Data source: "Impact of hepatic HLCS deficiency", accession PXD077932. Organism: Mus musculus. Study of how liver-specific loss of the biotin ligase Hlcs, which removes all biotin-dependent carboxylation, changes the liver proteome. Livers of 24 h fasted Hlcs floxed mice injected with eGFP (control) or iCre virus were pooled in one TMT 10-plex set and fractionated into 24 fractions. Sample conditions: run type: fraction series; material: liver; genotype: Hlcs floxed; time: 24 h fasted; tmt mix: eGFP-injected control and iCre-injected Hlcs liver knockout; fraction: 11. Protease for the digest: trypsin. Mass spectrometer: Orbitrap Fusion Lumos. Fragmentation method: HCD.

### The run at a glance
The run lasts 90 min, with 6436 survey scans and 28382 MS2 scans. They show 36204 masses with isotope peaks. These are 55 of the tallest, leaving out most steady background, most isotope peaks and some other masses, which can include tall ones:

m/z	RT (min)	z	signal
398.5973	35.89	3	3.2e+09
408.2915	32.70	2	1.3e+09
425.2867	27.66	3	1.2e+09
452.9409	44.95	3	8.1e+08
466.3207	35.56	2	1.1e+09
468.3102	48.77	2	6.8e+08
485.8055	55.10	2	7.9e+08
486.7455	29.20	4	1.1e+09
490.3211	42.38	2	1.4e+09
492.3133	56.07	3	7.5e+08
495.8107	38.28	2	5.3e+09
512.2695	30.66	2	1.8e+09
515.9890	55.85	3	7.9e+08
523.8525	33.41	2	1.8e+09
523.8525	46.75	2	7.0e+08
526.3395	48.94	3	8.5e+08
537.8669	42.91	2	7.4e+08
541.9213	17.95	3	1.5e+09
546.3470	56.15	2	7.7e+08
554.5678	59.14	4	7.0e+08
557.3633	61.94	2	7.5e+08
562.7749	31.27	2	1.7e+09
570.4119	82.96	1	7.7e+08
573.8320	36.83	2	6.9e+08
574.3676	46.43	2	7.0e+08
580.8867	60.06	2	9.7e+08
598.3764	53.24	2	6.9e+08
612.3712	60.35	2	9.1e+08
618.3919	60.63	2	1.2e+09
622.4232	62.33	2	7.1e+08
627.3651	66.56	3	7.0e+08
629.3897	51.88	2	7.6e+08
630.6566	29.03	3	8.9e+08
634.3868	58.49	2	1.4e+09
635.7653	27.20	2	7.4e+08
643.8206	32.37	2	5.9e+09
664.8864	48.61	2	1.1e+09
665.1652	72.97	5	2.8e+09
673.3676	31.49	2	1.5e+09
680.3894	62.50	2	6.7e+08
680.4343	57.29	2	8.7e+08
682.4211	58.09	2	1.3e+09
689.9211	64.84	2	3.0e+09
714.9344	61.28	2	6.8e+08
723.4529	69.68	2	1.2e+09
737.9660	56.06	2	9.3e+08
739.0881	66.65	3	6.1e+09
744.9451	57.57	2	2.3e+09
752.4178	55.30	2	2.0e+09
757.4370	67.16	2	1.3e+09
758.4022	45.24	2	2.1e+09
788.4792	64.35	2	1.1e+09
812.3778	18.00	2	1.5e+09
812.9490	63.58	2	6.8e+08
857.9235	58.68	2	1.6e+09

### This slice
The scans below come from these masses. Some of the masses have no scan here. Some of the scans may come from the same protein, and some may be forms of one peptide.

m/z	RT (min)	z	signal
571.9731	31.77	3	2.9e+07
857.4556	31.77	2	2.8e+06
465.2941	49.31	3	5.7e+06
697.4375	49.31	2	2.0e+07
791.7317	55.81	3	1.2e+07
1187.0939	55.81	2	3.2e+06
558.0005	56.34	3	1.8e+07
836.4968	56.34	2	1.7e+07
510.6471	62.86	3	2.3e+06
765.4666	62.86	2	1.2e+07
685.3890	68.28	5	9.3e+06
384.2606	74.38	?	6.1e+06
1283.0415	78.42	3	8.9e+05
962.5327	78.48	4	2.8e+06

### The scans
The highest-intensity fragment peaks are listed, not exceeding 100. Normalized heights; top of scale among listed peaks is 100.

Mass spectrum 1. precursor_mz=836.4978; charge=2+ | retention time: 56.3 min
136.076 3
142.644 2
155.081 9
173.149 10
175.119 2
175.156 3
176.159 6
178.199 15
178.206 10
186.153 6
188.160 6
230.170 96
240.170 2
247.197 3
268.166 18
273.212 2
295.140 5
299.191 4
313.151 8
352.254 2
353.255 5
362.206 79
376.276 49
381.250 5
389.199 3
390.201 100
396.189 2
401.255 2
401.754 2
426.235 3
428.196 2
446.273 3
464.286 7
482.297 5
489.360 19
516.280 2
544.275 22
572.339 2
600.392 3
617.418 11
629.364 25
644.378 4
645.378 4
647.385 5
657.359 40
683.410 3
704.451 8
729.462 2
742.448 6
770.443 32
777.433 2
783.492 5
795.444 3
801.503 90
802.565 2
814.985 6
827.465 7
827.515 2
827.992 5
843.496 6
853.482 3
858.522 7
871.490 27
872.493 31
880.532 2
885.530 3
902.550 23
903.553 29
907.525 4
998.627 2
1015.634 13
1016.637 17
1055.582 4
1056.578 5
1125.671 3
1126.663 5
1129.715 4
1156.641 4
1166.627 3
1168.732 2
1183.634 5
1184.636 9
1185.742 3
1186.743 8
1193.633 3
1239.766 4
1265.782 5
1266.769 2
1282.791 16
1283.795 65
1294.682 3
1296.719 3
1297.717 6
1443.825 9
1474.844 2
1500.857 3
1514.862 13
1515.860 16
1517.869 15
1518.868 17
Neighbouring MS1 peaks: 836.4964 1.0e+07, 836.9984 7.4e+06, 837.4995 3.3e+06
Putative IDs:
#1 [TMT6plex]-C[Carbamidomethyl]PGLLTPSQIK[TMT6plex] | 0.99
Fragment matches: internal PG 155.081, intact tag 230.170, internal PGL 268.166, internal PSQ-H2O 295.140, internal PSQ 313.151, a(1) 362.206, y(1) 376.276, internal PGLL 381.250, b(1) 390.201, y(5)++ 401.255, internal PSQI 426.235, internal PGLLT 482.297, y(2) 489.360, a(3) 516.280, b(3) 544.275, y(3)-NH3 600.392, y(3) 617.418, a(4) 629.364, b(4) 657.359, y(4) 704.451, a(5) 742.448, b(5) 770.443, y(5)-H2O 783.492, y(5) 801.503, a(6) 843.496, b(6)-H2O 853.482, b(6) 871.490, y(6)-NH3 885.530, y(6) 902.550, y(7) 1015.634, b(8) 1055.582, b(9) 1183.634, y(9) 1185.742, y(10) 1282.791, b(10) 1296.719

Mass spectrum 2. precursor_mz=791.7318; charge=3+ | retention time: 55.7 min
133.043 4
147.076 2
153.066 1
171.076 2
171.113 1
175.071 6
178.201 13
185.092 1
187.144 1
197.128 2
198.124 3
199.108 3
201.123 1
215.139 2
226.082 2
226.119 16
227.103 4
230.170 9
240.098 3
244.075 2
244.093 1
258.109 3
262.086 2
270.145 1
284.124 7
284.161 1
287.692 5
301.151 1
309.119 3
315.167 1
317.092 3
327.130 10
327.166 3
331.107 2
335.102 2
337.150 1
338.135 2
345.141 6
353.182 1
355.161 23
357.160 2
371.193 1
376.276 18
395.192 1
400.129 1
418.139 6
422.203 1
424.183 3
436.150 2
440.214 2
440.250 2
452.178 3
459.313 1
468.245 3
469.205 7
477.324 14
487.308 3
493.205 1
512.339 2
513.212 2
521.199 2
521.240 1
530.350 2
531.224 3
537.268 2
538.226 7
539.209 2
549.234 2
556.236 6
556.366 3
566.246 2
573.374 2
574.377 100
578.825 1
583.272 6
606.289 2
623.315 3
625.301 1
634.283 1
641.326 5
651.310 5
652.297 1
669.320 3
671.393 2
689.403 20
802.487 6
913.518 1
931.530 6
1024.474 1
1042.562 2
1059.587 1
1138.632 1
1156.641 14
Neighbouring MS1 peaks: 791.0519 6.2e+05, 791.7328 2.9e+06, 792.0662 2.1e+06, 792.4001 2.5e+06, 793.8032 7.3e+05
Putative IDs:
#1 SSC[Carbamidomethyl]TLPEGANSLPQEIDPTK[TMT6plex] | 0.99
Fragment matches: imm. C(cam) 133.043, a(2) 147.076, internal PT-CO 171.113, b(2) 175.071, internal TL-CO 187.144, internal TL-H2O 197.128, internal PQ-CO 198.124, internal PT 199.108, internal SL 201.123, internal TL 215.139, internal PQ 226.119, internal PE 227.103, intact tag 230.170, internal QE-H2O 240.098, internal C[Carbamidomethyl]T-H2O 244.075, internal QE 258.109, internal C[Carbamidomethyl]T 262.086, internal PEG 284.124, y(3)++ 287.692, internal NSL 315.167, b(3)-H2O 317.092, b(3) 335.102, internal PQE-H2O 337.150, internal QEI-H2O 353.182, internal PQE 355.161, internal QEI 371.193, y(1) 376.276, b(4)-H2O 418.139, b(4) 436.150, y(2)-H2O 459.313, internal LPQE 468.245, internal PEGAN 469.205, y(2) 477.324, a(5) 521.240, b(5)-H2O 531.224, b(5) 549.234, internal PEGANS 556.236, y(3)-H2O 556.366, y(3) 574.377, y(8)++ 578.825, internal PQEID 583.272, y(4)-H2O 671.393, y(4) 689.403, y(5) 802.487, y(6)-H2O 913.518, y(6) 931.530, y(7)-NH3 1042.562, y(7) 1059.587, y(8)-H2O 1138.632, y(8) 1156.641

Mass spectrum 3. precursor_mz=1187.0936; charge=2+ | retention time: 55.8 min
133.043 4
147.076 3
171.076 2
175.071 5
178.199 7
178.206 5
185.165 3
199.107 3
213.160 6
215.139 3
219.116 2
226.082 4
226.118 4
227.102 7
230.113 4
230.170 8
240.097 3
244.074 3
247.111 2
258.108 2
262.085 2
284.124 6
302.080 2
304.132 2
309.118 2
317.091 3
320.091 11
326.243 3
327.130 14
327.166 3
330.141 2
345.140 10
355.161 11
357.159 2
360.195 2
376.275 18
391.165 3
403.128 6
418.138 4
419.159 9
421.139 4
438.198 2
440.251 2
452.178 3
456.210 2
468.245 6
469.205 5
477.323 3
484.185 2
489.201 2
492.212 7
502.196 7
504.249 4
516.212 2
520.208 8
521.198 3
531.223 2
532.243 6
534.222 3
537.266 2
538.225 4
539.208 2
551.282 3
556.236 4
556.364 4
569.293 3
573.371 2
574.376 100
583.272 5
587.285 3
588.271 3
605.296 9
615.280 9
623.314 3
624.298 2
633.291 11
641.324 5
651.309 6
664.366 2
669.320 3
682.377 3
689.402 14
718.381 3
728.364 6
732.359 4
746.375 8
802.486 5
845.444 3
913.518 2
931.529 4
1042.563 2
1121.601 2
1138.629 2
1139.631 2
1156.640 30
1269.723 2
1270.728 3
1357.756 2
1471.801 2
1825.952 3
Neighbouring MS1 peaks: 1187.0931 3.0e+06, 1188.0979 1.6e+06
The same neutral mass as scan 2, in a different charge state and at about the same time. The peaks in common include that scan's b(2), y(1), y(2), y(3), y(4), y(5), y(6) and y(8).
Putative IDs:
#1 SSC[Carbamidomethyl]TLPEGANSLPQEIDPTK[TMT6plex] | 0.90
Fragment matches: imm. C(cam) 133.043, a(2) 147.076, b(2) 175.071, intact tag 230.170, internal EGA-H2O 240.097, internal EGA 258.108, internal PEG 284.124, b(3)-H2O 317.091, internal GANS 330.141, internal PQE 355.161, y(1) 376.275, b(4)-H2O 418.138, internal LPQE 468.245, internal PEGAN 469.205, y(2) 477.323, b(5)-H2O 531.223, internal PEGANS 556.236, y(3)-H2O 556.364, y(3) 574.376, internal PQEID 583.272, y(4) 689.402, y(5) 802.486, y(6)-H2O 913.518, y(6) 931.529, y(7)-NH3 1042.563, y(8)-H2O 1138.629, y(8)-H2O M+1 1139.631, y(8) 1156.640, y(9) 1269.723, y(9) M+1 1270.728

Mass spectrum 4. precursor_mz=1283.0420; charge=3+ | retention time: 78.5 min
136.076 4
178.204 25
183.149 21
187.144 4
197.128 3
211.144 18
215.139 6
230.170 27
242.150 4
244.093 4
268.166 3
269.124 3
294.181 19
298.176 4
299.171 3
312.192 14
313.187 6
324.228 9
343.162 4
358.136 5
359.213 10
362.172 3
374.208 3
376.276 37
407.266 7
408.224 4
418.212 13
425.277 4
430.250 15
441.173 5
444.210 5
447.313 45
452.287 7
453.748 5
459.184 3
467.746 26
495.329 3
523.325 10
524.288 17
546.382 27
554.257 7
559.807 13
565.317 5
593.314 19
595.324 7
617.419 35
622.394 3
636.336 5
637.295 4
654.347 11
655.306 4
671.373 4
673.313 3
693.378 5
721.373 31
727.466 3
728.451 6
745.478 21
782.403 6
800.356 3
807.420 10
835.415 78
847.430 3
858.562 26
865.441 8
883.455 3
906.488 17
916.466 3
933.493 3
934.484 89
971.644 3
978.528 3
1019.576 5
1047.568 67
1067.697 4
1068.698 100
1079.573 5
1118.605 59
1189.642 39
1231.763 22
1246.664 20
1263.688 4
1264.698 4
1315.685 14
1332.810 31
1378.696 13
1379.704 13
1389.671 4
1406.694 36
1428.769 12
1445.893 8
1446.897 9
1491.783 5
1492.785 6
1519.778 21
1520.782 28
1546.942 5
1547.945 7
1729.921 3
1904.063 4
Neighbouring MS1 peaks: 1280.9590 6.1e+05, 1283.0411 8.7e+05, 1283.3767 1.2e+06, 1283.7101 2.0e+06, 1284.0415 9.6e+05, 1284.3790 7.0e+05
Putative IDs:
#1 [TMT6plex]-EAYQNVLAAGC[Carbamidomethyl]IPLTLGGDQTITYPILQAVAK[TMT6plex] | 0.99
Fragment matches: imm. Y 136.076, internal IP-CO 183.149, internal LT-CO 187.144, internal LT-H2O 197.128, internal IP 211.144, internal LT 215.139, intact tag 230.170, internal LQ 242.150, internal DQ 244.093, internal PLT-H2O 294.181, internal QAV 299.171, internal PLT 312.192, internal LQA 313.187, internal IPL 324.228, internal LGGD 343.162, internal GGDQ 358.136, b(1) 359.213, internal TYP 362.172, internal YPI 374.208, y(1) 376.276, internal IPLT 425.277, b(2) 430.250, y(2) 447.313, internal PILQ 452.287, internal PILQA 523.325, y(3) 546.382, a(3) 565.317, b(3) 593.314, y(4) 617.419, internal PILQAV 622.394, a(4) 693.378, b(4) 721.373, y(5)-NH3 728.451, y(5) 745.478, a(5) 807.420, b(5) 835.415, y(6) 858.562, a(6) 906.488, b(6)-H2O 916.466, b(6) 934.484, y(7) 971.644, a(7) 1019.576, b(7) 1047.568, y(8) 1068.698, b(8) 1118.605, b(9) 1189.642, y(9) 1231.763, b(10) 1246.664, y(10) 1332.810, a(11) 1378.696, a(11) M+1 1379.704, b(11)-NH3 1389.671, b(11) 1406.694, y(11) 1445.893, y(11) M+1 1446.897, a(12) 1491.783, a(12) M+1 1492.785, b(12) 1519.778, b(12) M+1 1520.782, y(12) 1546.942, y(12) M+1 1547.945, b(14) 1729.921, y(16) 1904.063

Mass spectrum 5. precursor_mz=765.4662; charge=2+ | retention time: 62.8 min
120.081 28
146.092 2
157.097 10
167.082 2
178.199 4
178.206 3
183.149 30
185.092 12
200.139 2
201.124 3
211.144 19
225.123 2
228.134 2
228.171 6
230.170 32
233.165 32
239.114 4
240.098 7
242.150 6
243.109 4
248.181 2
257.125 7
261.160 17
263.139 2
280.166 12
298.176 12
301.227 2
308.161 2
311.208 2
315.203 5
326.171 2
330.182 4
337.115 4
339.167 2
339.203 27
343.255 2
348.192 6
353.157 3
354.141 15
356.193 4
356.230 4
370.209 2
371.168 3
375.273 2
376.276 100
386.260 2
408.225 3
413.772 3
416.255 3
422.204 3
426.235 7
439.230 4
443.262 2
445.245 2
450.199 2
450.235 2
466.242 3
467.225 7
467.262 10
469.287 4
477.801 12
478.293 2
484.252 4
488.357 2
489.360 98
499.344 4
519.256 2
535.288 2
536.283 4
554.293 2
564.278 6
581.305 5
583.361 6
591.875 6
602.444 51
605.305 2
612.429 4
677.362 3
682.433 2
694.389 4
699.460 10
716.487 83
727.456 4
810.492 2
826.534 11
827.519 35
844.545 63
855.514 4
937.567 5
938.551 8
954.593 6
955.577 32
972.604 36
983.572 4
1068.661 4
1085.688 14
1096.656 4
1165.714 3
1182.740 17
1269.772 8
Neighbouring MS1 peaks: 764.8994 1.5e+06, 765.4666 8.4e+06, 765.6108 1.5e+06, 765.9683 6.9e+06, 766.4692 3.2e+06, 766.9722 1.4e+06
Putative IDs:
#1 FLSPLQQNLLK[TMT6plex] | 0.99
Fragment matches: imm. F 120.081, internal SP-CO 157.097, internal SP-H2O 167.082, internal PL-CO 183.149, internal SP 185.092, internal NL-CO 200.139, internal LS 201.124, internal PL 211.144, internal NL 228.134, intact tag 230.170, a(2) 233.165, internal LQ 242.150, internal QN 243.109, internal QQ 257.125, b(2) 261.160, internal LSP-H2O 280.166, internal LSP 298.176, b(3)-H2O 330.182, internal PLQ 339.203, b(3) 348.192, internal QNL 356.193, internal LQQ 370.209, internal QQN 371.168, y(1) 376.276, internal SPLQ 426.235, b(4) 445.245, internal PLQQ 467.262, y(6)-NH3++ 478.293, internal LQQN 484.252, y(2) 489.360, internal PLQQN 581.305, y(8)-NH3++ 583.361, y(8)++ 591.875, y(3) 602.444, internal PLQQNL 694.389, y(4)-NH3 699.460, y(4) 716.487, y(5)-NH3 827.519, y(5) 844.545, y(6)-NH3 955.577, y(6) 972.604, y(7)-NH3 1068.661, y(7) 1085.688, y(8)-NH3 1165.714, y(8) 1182.740, y(9) 1269.772

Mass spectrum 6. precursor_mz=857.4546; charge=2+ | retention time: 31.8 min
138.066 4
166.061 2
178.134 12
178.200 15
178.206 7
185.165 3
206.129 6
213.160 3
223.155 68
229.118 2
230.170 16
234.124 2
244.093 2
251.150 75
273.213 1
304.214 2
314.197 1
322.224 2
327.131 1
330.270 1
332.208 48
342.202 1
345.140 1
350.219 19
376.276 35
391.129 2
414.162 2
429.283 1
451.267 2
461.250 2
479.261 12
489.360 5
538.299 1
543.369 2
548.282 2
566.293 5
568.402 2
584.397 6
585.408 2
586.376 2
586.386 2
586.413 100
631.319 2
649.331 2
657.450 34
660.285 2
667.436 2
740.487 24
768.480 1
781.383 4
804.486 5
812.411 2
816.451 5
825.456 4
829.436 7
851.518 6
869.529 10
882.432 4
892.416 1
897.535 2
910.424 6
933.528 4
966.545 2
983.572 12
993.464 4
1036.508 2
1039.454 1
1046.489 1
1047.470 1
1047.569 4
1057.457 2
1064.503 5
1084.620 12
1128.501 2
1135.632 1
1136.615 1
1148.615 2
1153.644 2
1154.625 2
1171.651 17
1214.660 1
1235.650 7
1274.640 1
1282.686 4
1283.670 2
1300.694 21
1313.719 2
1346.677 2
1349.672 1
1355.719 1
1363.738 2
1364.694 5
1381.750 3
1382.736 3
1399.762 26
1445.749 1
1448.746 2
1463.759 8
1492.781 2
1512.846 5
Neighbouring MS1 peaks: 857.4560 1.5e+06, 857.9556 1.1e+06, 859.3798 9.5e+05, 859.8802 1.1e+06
Putative IDs:
#1 HLVESTNEM[Oxidation]APLK[TMT6plex] | 0.99
Fragment matches: internal LV-CO 185.165, internal LV 213.160, a(2) 223.155, internal VE 229.118, intact tag 230.170, internal NE 244.093, b(2) 251.150, a(3) 322.224, internal TNE-H2O 327.131, b(3)-H2O 332.208, internal LVE 342.202, internal TNE 345.140, b(3) 350.219, y(1) 376.276, internal NEM[Oxidation] 391.129, a(4) 451.267, b(4)-H2O 461.250, b(4) 479.261, y(2) 489.360, a(5) 538.299, b(5)-H2O 548.282, b(5) 566.293, y(3)-H2O 568.402, y(3) 586.413, b(6)-H2O 649.331, y(4) 657.450, y(5)-CH4SO 740.487, b(7) 781.383, y(5) 804.486, parent-CH4SO++ 825.456, y(6)-CH4SO 869.529, a(8) 882.432, b(8)-H2O 892.416, b(8) 910.424, y(6) 933.528, y(7)-CH4SO 983.572, b(9)-CH4SO 993.464, b(9)-H2O 1039.454, y(7) 1047.569, b(9) 1057.457, b(10)-CH4SO 1064.503, y(8)-CH4SO 1084.620, b(10) 1128.501, y(8) 1148.615, y(9)-CH4SO 1171.651, y(9) 1235.650, b(12)-CH4SO 1274.640, y(10)-CH4SO 1300.694, y(10)-H2O 1346.677, y(10) 1364.694, y(11)-CH4SO 1399.762, y(11)-H2O 1445.749, y(11) 1463.759, y(12)-CH4SO 1512.846

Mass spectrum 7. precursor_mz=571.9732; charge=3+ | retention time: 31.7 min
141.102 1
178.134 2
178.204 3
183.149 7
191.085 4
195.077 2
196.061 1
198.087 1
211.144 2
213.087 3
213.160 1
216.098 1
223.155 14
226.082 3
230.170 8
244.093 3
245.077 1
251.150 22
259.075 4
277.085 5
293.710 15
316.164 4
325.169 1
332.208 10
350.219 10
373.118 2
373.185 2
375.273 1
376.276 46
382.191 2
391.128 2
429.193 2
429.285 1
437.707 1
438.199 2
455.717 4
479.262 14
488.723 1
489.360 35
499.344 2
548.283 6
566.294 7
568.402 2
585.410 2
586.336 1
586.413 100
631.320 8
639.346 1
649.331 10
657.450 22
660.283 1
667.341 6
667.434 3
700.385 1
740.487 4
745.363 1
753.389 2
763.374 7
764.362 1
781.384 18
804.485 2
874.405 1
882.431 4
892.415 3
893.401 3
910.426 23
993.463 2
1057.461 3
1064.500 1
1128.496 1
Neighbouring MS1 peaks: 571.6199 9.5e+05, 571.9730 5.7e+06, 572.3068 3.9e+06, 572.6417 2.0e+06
The same neutral mass as scan 6, at another charge and at about the same time. Shared peaks include scan 6's b(8), b(9), b(10), y(1), y(2), y(3), y(4) and y(5).
Putative IDs:
#1 HLVESTNEM[Oxidation]APLK[TMT6plex] | 0.99
Fragment matches: internal PL-CO 183.149, internal TN-H2O 198.087, internal PL 211.144, internal LV 213.160, internal TN 216.098, a(2) 223.155, internal NE-H2O 226.082, intact tag 230.170, internal NE 244.093, b(2) 251.150, internal EM[Oxidation]-H2O 259.075, internal EM[Oxidation] 277.085, y(3)++ 293.710, b(6)-H2O++ 325.169, b(3)-H2O 332.208, b(3) 350.219, internal NEM[Oxidation]-H2O 373.118, y(1) 376.276, b(7)-H2O++ 382.191, internal NEM[Oxidation] 391.128, b(8)++ 455.717, b(4) 479.262, y(2) 489.360, b(5)-H2O 548.283, b(5) 566.294, y(3)-H2O 568.402, y(3) 586.413, a(6) 639.346, b(6)-H2O 649.331, y(4) 657.450, b(6) 667.341, y(5)-CH4SO 740.487, a(7) 753.389, b(7)-H2O 763.374, b(7)-NH3 764.362, b(7) 781.384, y(5) 804.485, a(8) 882.431, b(8)-H2O 892.415, b(8)-NH3 893.401, b(8) 910.426, b(9)-CH4SO 993.463, b(9) 1057.461, b(10)-CH4SO 1064.500, b(10) 1128.496

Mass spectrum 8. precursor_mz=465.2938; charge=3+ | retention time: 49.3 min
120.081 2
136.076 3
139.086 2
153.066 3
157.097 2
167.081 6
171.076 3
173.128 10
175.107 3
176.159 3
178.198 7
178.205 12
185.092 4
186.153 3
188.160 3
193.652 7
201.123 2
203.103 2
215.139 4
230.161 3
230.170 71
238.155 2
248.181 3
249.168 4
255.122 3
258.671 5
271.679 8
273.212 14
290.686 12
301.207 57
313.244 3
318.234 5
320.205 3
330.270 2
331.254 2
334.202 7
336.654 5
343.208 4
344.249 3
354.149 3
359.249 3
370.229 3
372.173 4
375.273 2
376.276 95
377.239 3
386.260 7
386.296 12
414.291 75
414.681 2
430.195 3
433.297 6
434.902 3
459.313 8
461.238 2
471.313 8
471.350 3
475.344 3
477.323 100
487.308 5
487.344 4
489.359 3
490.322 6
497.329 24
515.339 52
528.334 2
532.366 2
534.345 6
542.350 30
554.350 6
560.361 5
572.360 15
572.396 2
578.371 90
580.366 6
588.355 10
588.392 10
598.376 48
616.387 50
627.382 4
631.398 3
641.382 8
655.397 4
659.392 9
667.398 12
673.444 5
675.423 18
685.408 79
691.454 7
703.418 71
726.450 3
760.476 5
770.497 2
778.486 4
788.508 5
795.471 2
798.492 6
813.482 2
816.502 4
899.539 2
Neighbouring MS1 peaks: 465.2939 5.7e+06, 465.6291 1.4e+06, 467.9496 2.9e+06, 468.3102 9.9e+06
Putative IDs:
#1 [TMT6plex]-AITTSLTTK[TMT6plex] | 0.99
Fragment matches: internal SL-CO 173.128, internal TT-CO 175.107, internal TT-H2O 185.092, internal SL 201.123, internal TT 203.103, internal IT 215.139, y(2)-H2O++ 230.161, intact tag 230.170, a(1) 273.212, b(1) 301.207, y(1)-NH3 359.249, y(1) 376.276, a(2) 386.296, b(2) 414.291, y(2)-H2O 459.313, y(2) 477.323, a(3) 487.344, b(3)-H2O 497.329, b(3) 515.339, y(3)-H2O 560.361, y(3) 578.371, a(4) 588.392, b(4)-H2O 598.376, b(4) 616.387, y(4)-H2O 673.444, a(5) 675.423, b(5)-H2O 685.408, y(4) 691.454, b(5) 703.418, y(5)-H2O 760.476, y(5) 778.486, a(6) 788.508, b(6)-H2O 798.492, b(6) 816.502, b(7)-H2O 899.539

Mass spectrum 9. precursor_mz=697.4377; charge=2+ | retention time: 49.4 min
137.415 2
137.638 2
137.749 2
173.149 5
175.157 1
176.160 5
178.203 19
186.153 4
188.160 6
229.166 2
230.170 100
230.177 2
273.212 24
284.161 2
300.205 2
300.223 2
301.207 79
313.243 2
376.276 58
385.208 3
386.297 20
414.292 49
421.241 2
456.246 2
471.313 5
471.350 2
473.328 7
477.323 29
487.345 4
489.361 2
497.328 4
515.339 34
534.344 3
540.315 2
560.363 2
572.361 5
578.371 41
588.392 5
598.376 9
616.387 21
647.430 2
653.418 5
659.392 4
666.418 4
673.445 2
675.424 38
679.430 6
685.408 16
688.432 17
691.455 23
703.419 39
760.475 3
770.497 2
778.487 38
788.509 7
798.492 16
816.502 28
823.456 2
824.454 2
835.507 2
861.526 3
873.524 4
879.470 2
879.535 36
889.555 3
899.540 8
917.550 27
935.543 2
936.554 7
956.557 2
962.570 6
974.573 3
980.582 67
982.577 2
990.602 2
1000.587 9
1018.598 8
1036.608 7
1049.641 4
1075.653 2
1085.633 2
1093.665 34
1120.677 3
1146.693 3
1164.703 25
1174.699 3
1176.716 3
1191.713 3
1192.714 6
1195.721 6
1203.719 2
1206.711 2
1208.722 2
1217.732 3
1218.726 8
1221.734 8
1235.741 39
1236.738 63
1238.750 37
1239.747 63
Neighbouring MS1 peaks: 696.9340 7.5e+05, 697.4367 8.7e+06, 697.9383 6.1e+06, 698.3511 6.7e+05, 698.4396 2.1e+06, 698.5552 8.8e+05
Same neutral mass as scan 8, in a different charge state and at about the same time. Shared peaks include scan 8's b(4), b(5), b(6), y(1), y(2), y(3), y(4) and y(5).
Putative IDs:
#1 [TMT6plex]-AITTSLTTK[TMT6plex] | 0.99
Fragment matches: intact tag 230.170, a(1) 273.212, b(1) 301.207, y(1) 376.276, a(2) 386.297, b(2) 414.292, y(2) 477.323, a(3) 487.345, b(3)-H2O 497.328, b(3) 515.339, y(3)-H2O 560.363, y(3) 578.371, a(4) 588.392, b(4)-H2O 598.376, b(4) 616.387, y(4)-H2O 673.445, a(5) 675.424, b(5)-H2O 685.408, parent-H2O++ 688.432, y(4) 691.455, b(5) 703.419, y(5)-H2O 760.475, y(5) 778.487, a(6) 788.509, b(6)-H2O 798.492, b(6) 816.502, y(6)-H2O 861.526, y(6) 879.535, a(7) 889.555, b(7)-H2O 899.540, b(7) 917.550, y(7)-H2O 962.570, y(7) 980.582, a(8) 990.602, b(8)-H2O 1000.587, b(8) 1018.598, y(8)-H2O 1075.653, y(8) 1093.665

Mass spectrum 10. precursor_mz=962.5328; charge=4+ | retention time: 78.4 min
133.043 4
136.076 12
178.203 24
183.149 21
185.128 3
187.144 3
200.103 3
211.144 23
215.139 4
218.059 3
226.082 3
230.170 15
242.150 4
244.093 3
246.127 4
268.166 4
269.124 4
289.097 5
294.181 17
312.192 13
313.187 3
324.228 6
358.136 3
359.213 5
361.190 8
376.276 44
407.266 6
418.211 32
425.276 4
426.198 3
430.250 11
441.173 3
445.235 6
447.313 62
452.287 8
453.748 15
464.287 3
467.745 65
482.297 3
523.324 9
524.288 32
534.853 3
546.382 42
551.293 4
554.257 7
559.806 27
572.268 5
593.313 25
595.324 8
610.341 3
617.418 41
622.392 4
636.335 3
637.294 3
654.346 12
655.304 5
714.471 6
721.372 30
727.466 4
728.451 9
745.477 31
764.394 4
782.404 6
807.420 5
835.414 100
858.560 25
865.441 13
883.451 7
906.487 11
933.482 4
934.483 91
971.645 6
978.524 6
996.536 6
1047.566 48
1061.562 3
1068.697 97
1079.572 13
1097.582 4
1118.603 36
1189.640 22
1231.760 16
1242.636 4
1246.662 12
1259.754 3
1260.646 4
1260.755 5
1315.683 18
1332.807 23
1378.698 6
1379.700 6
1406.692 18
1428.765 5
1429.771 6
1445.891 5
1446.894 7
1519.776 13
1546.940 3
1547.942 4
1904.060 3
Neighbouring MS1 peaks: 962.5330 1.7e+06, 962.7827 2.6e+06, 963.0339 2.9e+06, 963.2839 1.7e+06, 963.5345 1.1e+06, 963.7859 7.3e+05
Same neutral mass as scan 4, in a different charge state and at about the same time. Recurring here: scan 4's y(6), y(7), y(8), y(9), y(10), y(11), y(12) and y(16).
Putative IDs:
#1 [TMT6plex]-EAYQNVLAAGC[Carbamidomethyl]IPLTLGGDQTITYPILQAVAK[TMT6plex] | 0.99
Fragment matches: imm. C(cam) 133.043, imm. Y 136.076, internal IP-CO 183.149, internal LA 185.128, internal LT-CO 187.144, internal QA 200.103, internal IP 211.144, internal LT 215.139, internal GC[Carbamidomethyl] 218.059, intact tag 230.170, internal LQ 242.150, internal DQ 244.093, internal AGC[Carbamidomethyl] 289.097, internal PLT-H2O 294.181, internal PLT 312.192, internal LQA 313.187, internal IPL 324.228, internal GGDQ 358.136, b(1) 359.213, y(1) 376.276, internal IPLT 425.276, b(2) 430.250, y(2) 447.313, internal PILQ 452.287, internal PLTLG 482.297, internal PILQA 523.324, y(8)++ 534.853, y(3) 546.382, b(3) 593.313, y(4) 617.418, internal PILQAV 622.392, b(4) 721.372, y(5)-NH3 728.451, y(5) 745.477, a(5) 807.420, b(5) 835.414, y(6) 858.560, a(6) 906.487, b(6) 934.483, y(7) 971.645, b(7) 1047.566, y(8) 1068.697, b(8) 1118.603, b(9) 1189.640, y(9) 1231.760, b(10) 1246.662, y(10) 1332.807, a(11) 1378.698, a(11) M+1 1379.700, b(11) 1406.692, y(11) 1445.891, y(11) M+1 1446.894, b(12) 1519.776, y(12) 1546.940, y(12) M+1 1547.942, y(16) 1904.060

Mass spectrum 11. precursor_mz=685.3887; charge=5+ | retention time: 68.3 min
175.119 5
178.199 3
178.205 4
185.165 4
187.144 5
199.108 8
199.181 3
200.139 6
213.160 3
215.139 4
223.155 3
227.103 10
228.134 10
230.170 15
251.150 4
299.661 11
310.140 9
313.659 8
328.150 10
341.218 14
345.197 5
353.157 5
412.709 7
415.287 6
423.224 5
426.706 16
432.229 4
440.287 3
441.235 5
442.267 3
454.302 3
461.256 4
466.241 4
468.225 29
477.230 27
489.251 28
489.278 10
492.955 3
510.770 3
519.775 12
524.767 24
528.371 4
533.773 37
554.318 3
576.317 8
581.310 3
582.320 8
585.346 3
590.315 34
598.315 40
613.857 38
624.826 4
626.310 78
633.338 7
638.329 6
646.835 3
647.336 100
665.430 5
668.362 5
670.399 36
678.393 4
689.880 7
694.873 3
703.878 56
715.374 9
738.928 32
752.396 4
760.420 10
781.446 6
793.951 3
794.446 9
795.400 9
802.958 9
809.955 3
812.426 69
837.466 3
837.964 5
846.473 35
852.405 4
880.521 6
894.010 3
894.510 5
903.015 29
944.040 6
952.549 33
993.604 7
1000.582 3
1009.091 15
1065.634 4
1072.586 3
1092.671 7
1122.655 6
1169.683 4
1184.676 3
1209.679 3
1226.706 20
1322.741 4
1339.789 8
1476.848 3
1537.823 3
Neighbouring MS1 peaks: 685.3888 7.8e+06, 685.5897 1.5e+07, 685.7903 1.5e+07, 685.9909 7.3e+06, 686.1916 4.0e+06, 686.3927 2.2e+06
Putative IDs:
#1 [TMT6plex]-DSGHPETLINLIVLSQHLGK[TMT6plex]PPEVTNR | 0.99
Fragment matches: y(1) 175.119, internal IV-CO 185.165, internal TL-CO 187.144, internal PE-CO 199.108, internal IN-CO 200.139, internal IV 213.160, internal TL 215.139, internal HL-CO 223.155, internal PE 227.103, internal IN 228.134, intact tag 230.170, internal HL 251.150, internal PET-H2O 310.140, b(4)++ 313.659, internal PET 328.150, internal LIN 341.218, b(1) 345.197, internal SQH 353.157, internal GK[TMT6plex] 415.287, internal PPEV 423.224, b(6)++ 426.706, b(2) 432.229, internal NLIV 440.287, internal PETL 441.235, internal TLIN 442.267, internal LINL 454.302, a(3) 461.256, internal LSQH 466.241, b(7)-H2O++ 468.225, b(7)++ 477.230, b(3) 489.251, y(4) 489.278, y(11)+++ 492.955, b(8)-H2O++ 524.767, internal LGK[TMT6plex] 528.371, b(8)++ 533.773, internal PETLI 554.318, b(9)-H2O++ 581.310, y(8)++ 585.346, b(9)++ 590.315, a(4) 598.315, y(9)++ 613.857, b(4) 626.310, b(10)-H2O++ 638.329, b(10)++ 647.336, internal HLGK[TMT6plex] 665.430, internal PETLIN 668.362, y(10)++ 670.399, b(11)-H2O++ 694.873, b(11)++ 703.878, y(6) 715.374, y(11)++ 738.928, b(12)++ 760.420, y(12)-H2O++ 793.951, y(12)-NH3++ 794.446, y(7)-NH3 795.400, y(12)++ 802.958, b(13)++ 809.955, y(7) 812.426, y(13)-H2O++ 837.466, y(13)-NH3++ 837.964, y(13)++ 846.473, b(6) 852.405, y(14)-H2O++ 894.010, y(14)-NH3++ 894.510, y(14)++ 903.015, y(15)-NH3++ 944.040, y(15)++ 952.549, y(16)-NH3++ 1000.582, y(16)++ 1009.091, y(17)++ 1065.634, y(18)++ 1122.655, y(8) 1169.683, y(9)-NH3 1209.679, y(9) 1226.706, y(10) 1339.789, y(11) 1476.848

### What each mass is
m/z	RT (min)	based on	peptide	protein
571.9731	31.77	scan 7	HLVESTNEM[Oxidation]APLK[TMT6plex]	Uggt1
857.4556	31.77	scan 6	HLVESTNEM[Oxidation]APLK[TMT6plex]	Uggt1
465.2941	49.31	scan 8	[TMT6plex]-AITTSLTTK[TMT6plex]	Uggt1
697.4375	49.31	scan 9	[TMT6plex]-AITTSLTTK[TMT6plex]	Uggt1
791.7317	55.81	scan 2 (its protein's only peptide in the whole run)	SSC[Carbamidomethyl]TLPEGANSLPQEIDPTK[TMT6plex]	Tm9sf4 (rests on one peptide)
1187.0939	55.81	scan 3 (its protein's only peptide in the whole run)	SSC[Carbamidomethyl]TLPEGANSLPQEIDPTK[TMT6plex]	Tm9sf4 (rests on one peptide)
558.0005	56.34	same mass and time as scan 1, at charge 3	[TMT6plex]-C[Carbamidomethyl]PGLLTPSQIK[TMT6plex]	Urah
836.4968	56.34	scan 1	[TMT6plex]-C[Carbamidomethyl]PGLLTPSQIK[TMT6plex]	Urah
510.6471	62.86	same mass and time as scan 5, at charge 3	FLSPLQQNLLK[TMT6plex]	Uggt1
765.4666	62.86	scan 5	FLSPLQQNLLK[TMT6plex]	Uggt1
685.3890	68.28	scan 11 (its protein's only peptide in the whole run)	[TMT6plex]-DSGHPETLINLIVLSQHLGK[TMT6plex]PPEVTNR	Cope (rests on one peptide)
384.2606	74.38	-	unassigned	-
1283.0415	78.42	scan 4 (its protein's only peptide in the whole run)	[TMT6plex]-EAYQNVLAAGC[Carbamidomethyl]IPLTLGGDQTITYPILQAVAK[TMT6plex]	Agmat (rests on one peptide)
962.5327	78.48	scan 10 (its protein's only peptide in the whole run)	[TMT6plex]-EAYQNVLAAGC[Carbamidomethyl]IPLTLGGDQTITYPILQAVAK[TMT6plex]	Agmat (rests on one peptide)

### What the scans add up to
- Scans 5, 6, 7, 8 and 9: 3 peptides of UDP-glucose:glycoprotein glucosyltransferase 1 (Uggt1, Q6P5E4). These scans cover residues 46-54, 109-119 and 307-319 of its 1551 residues.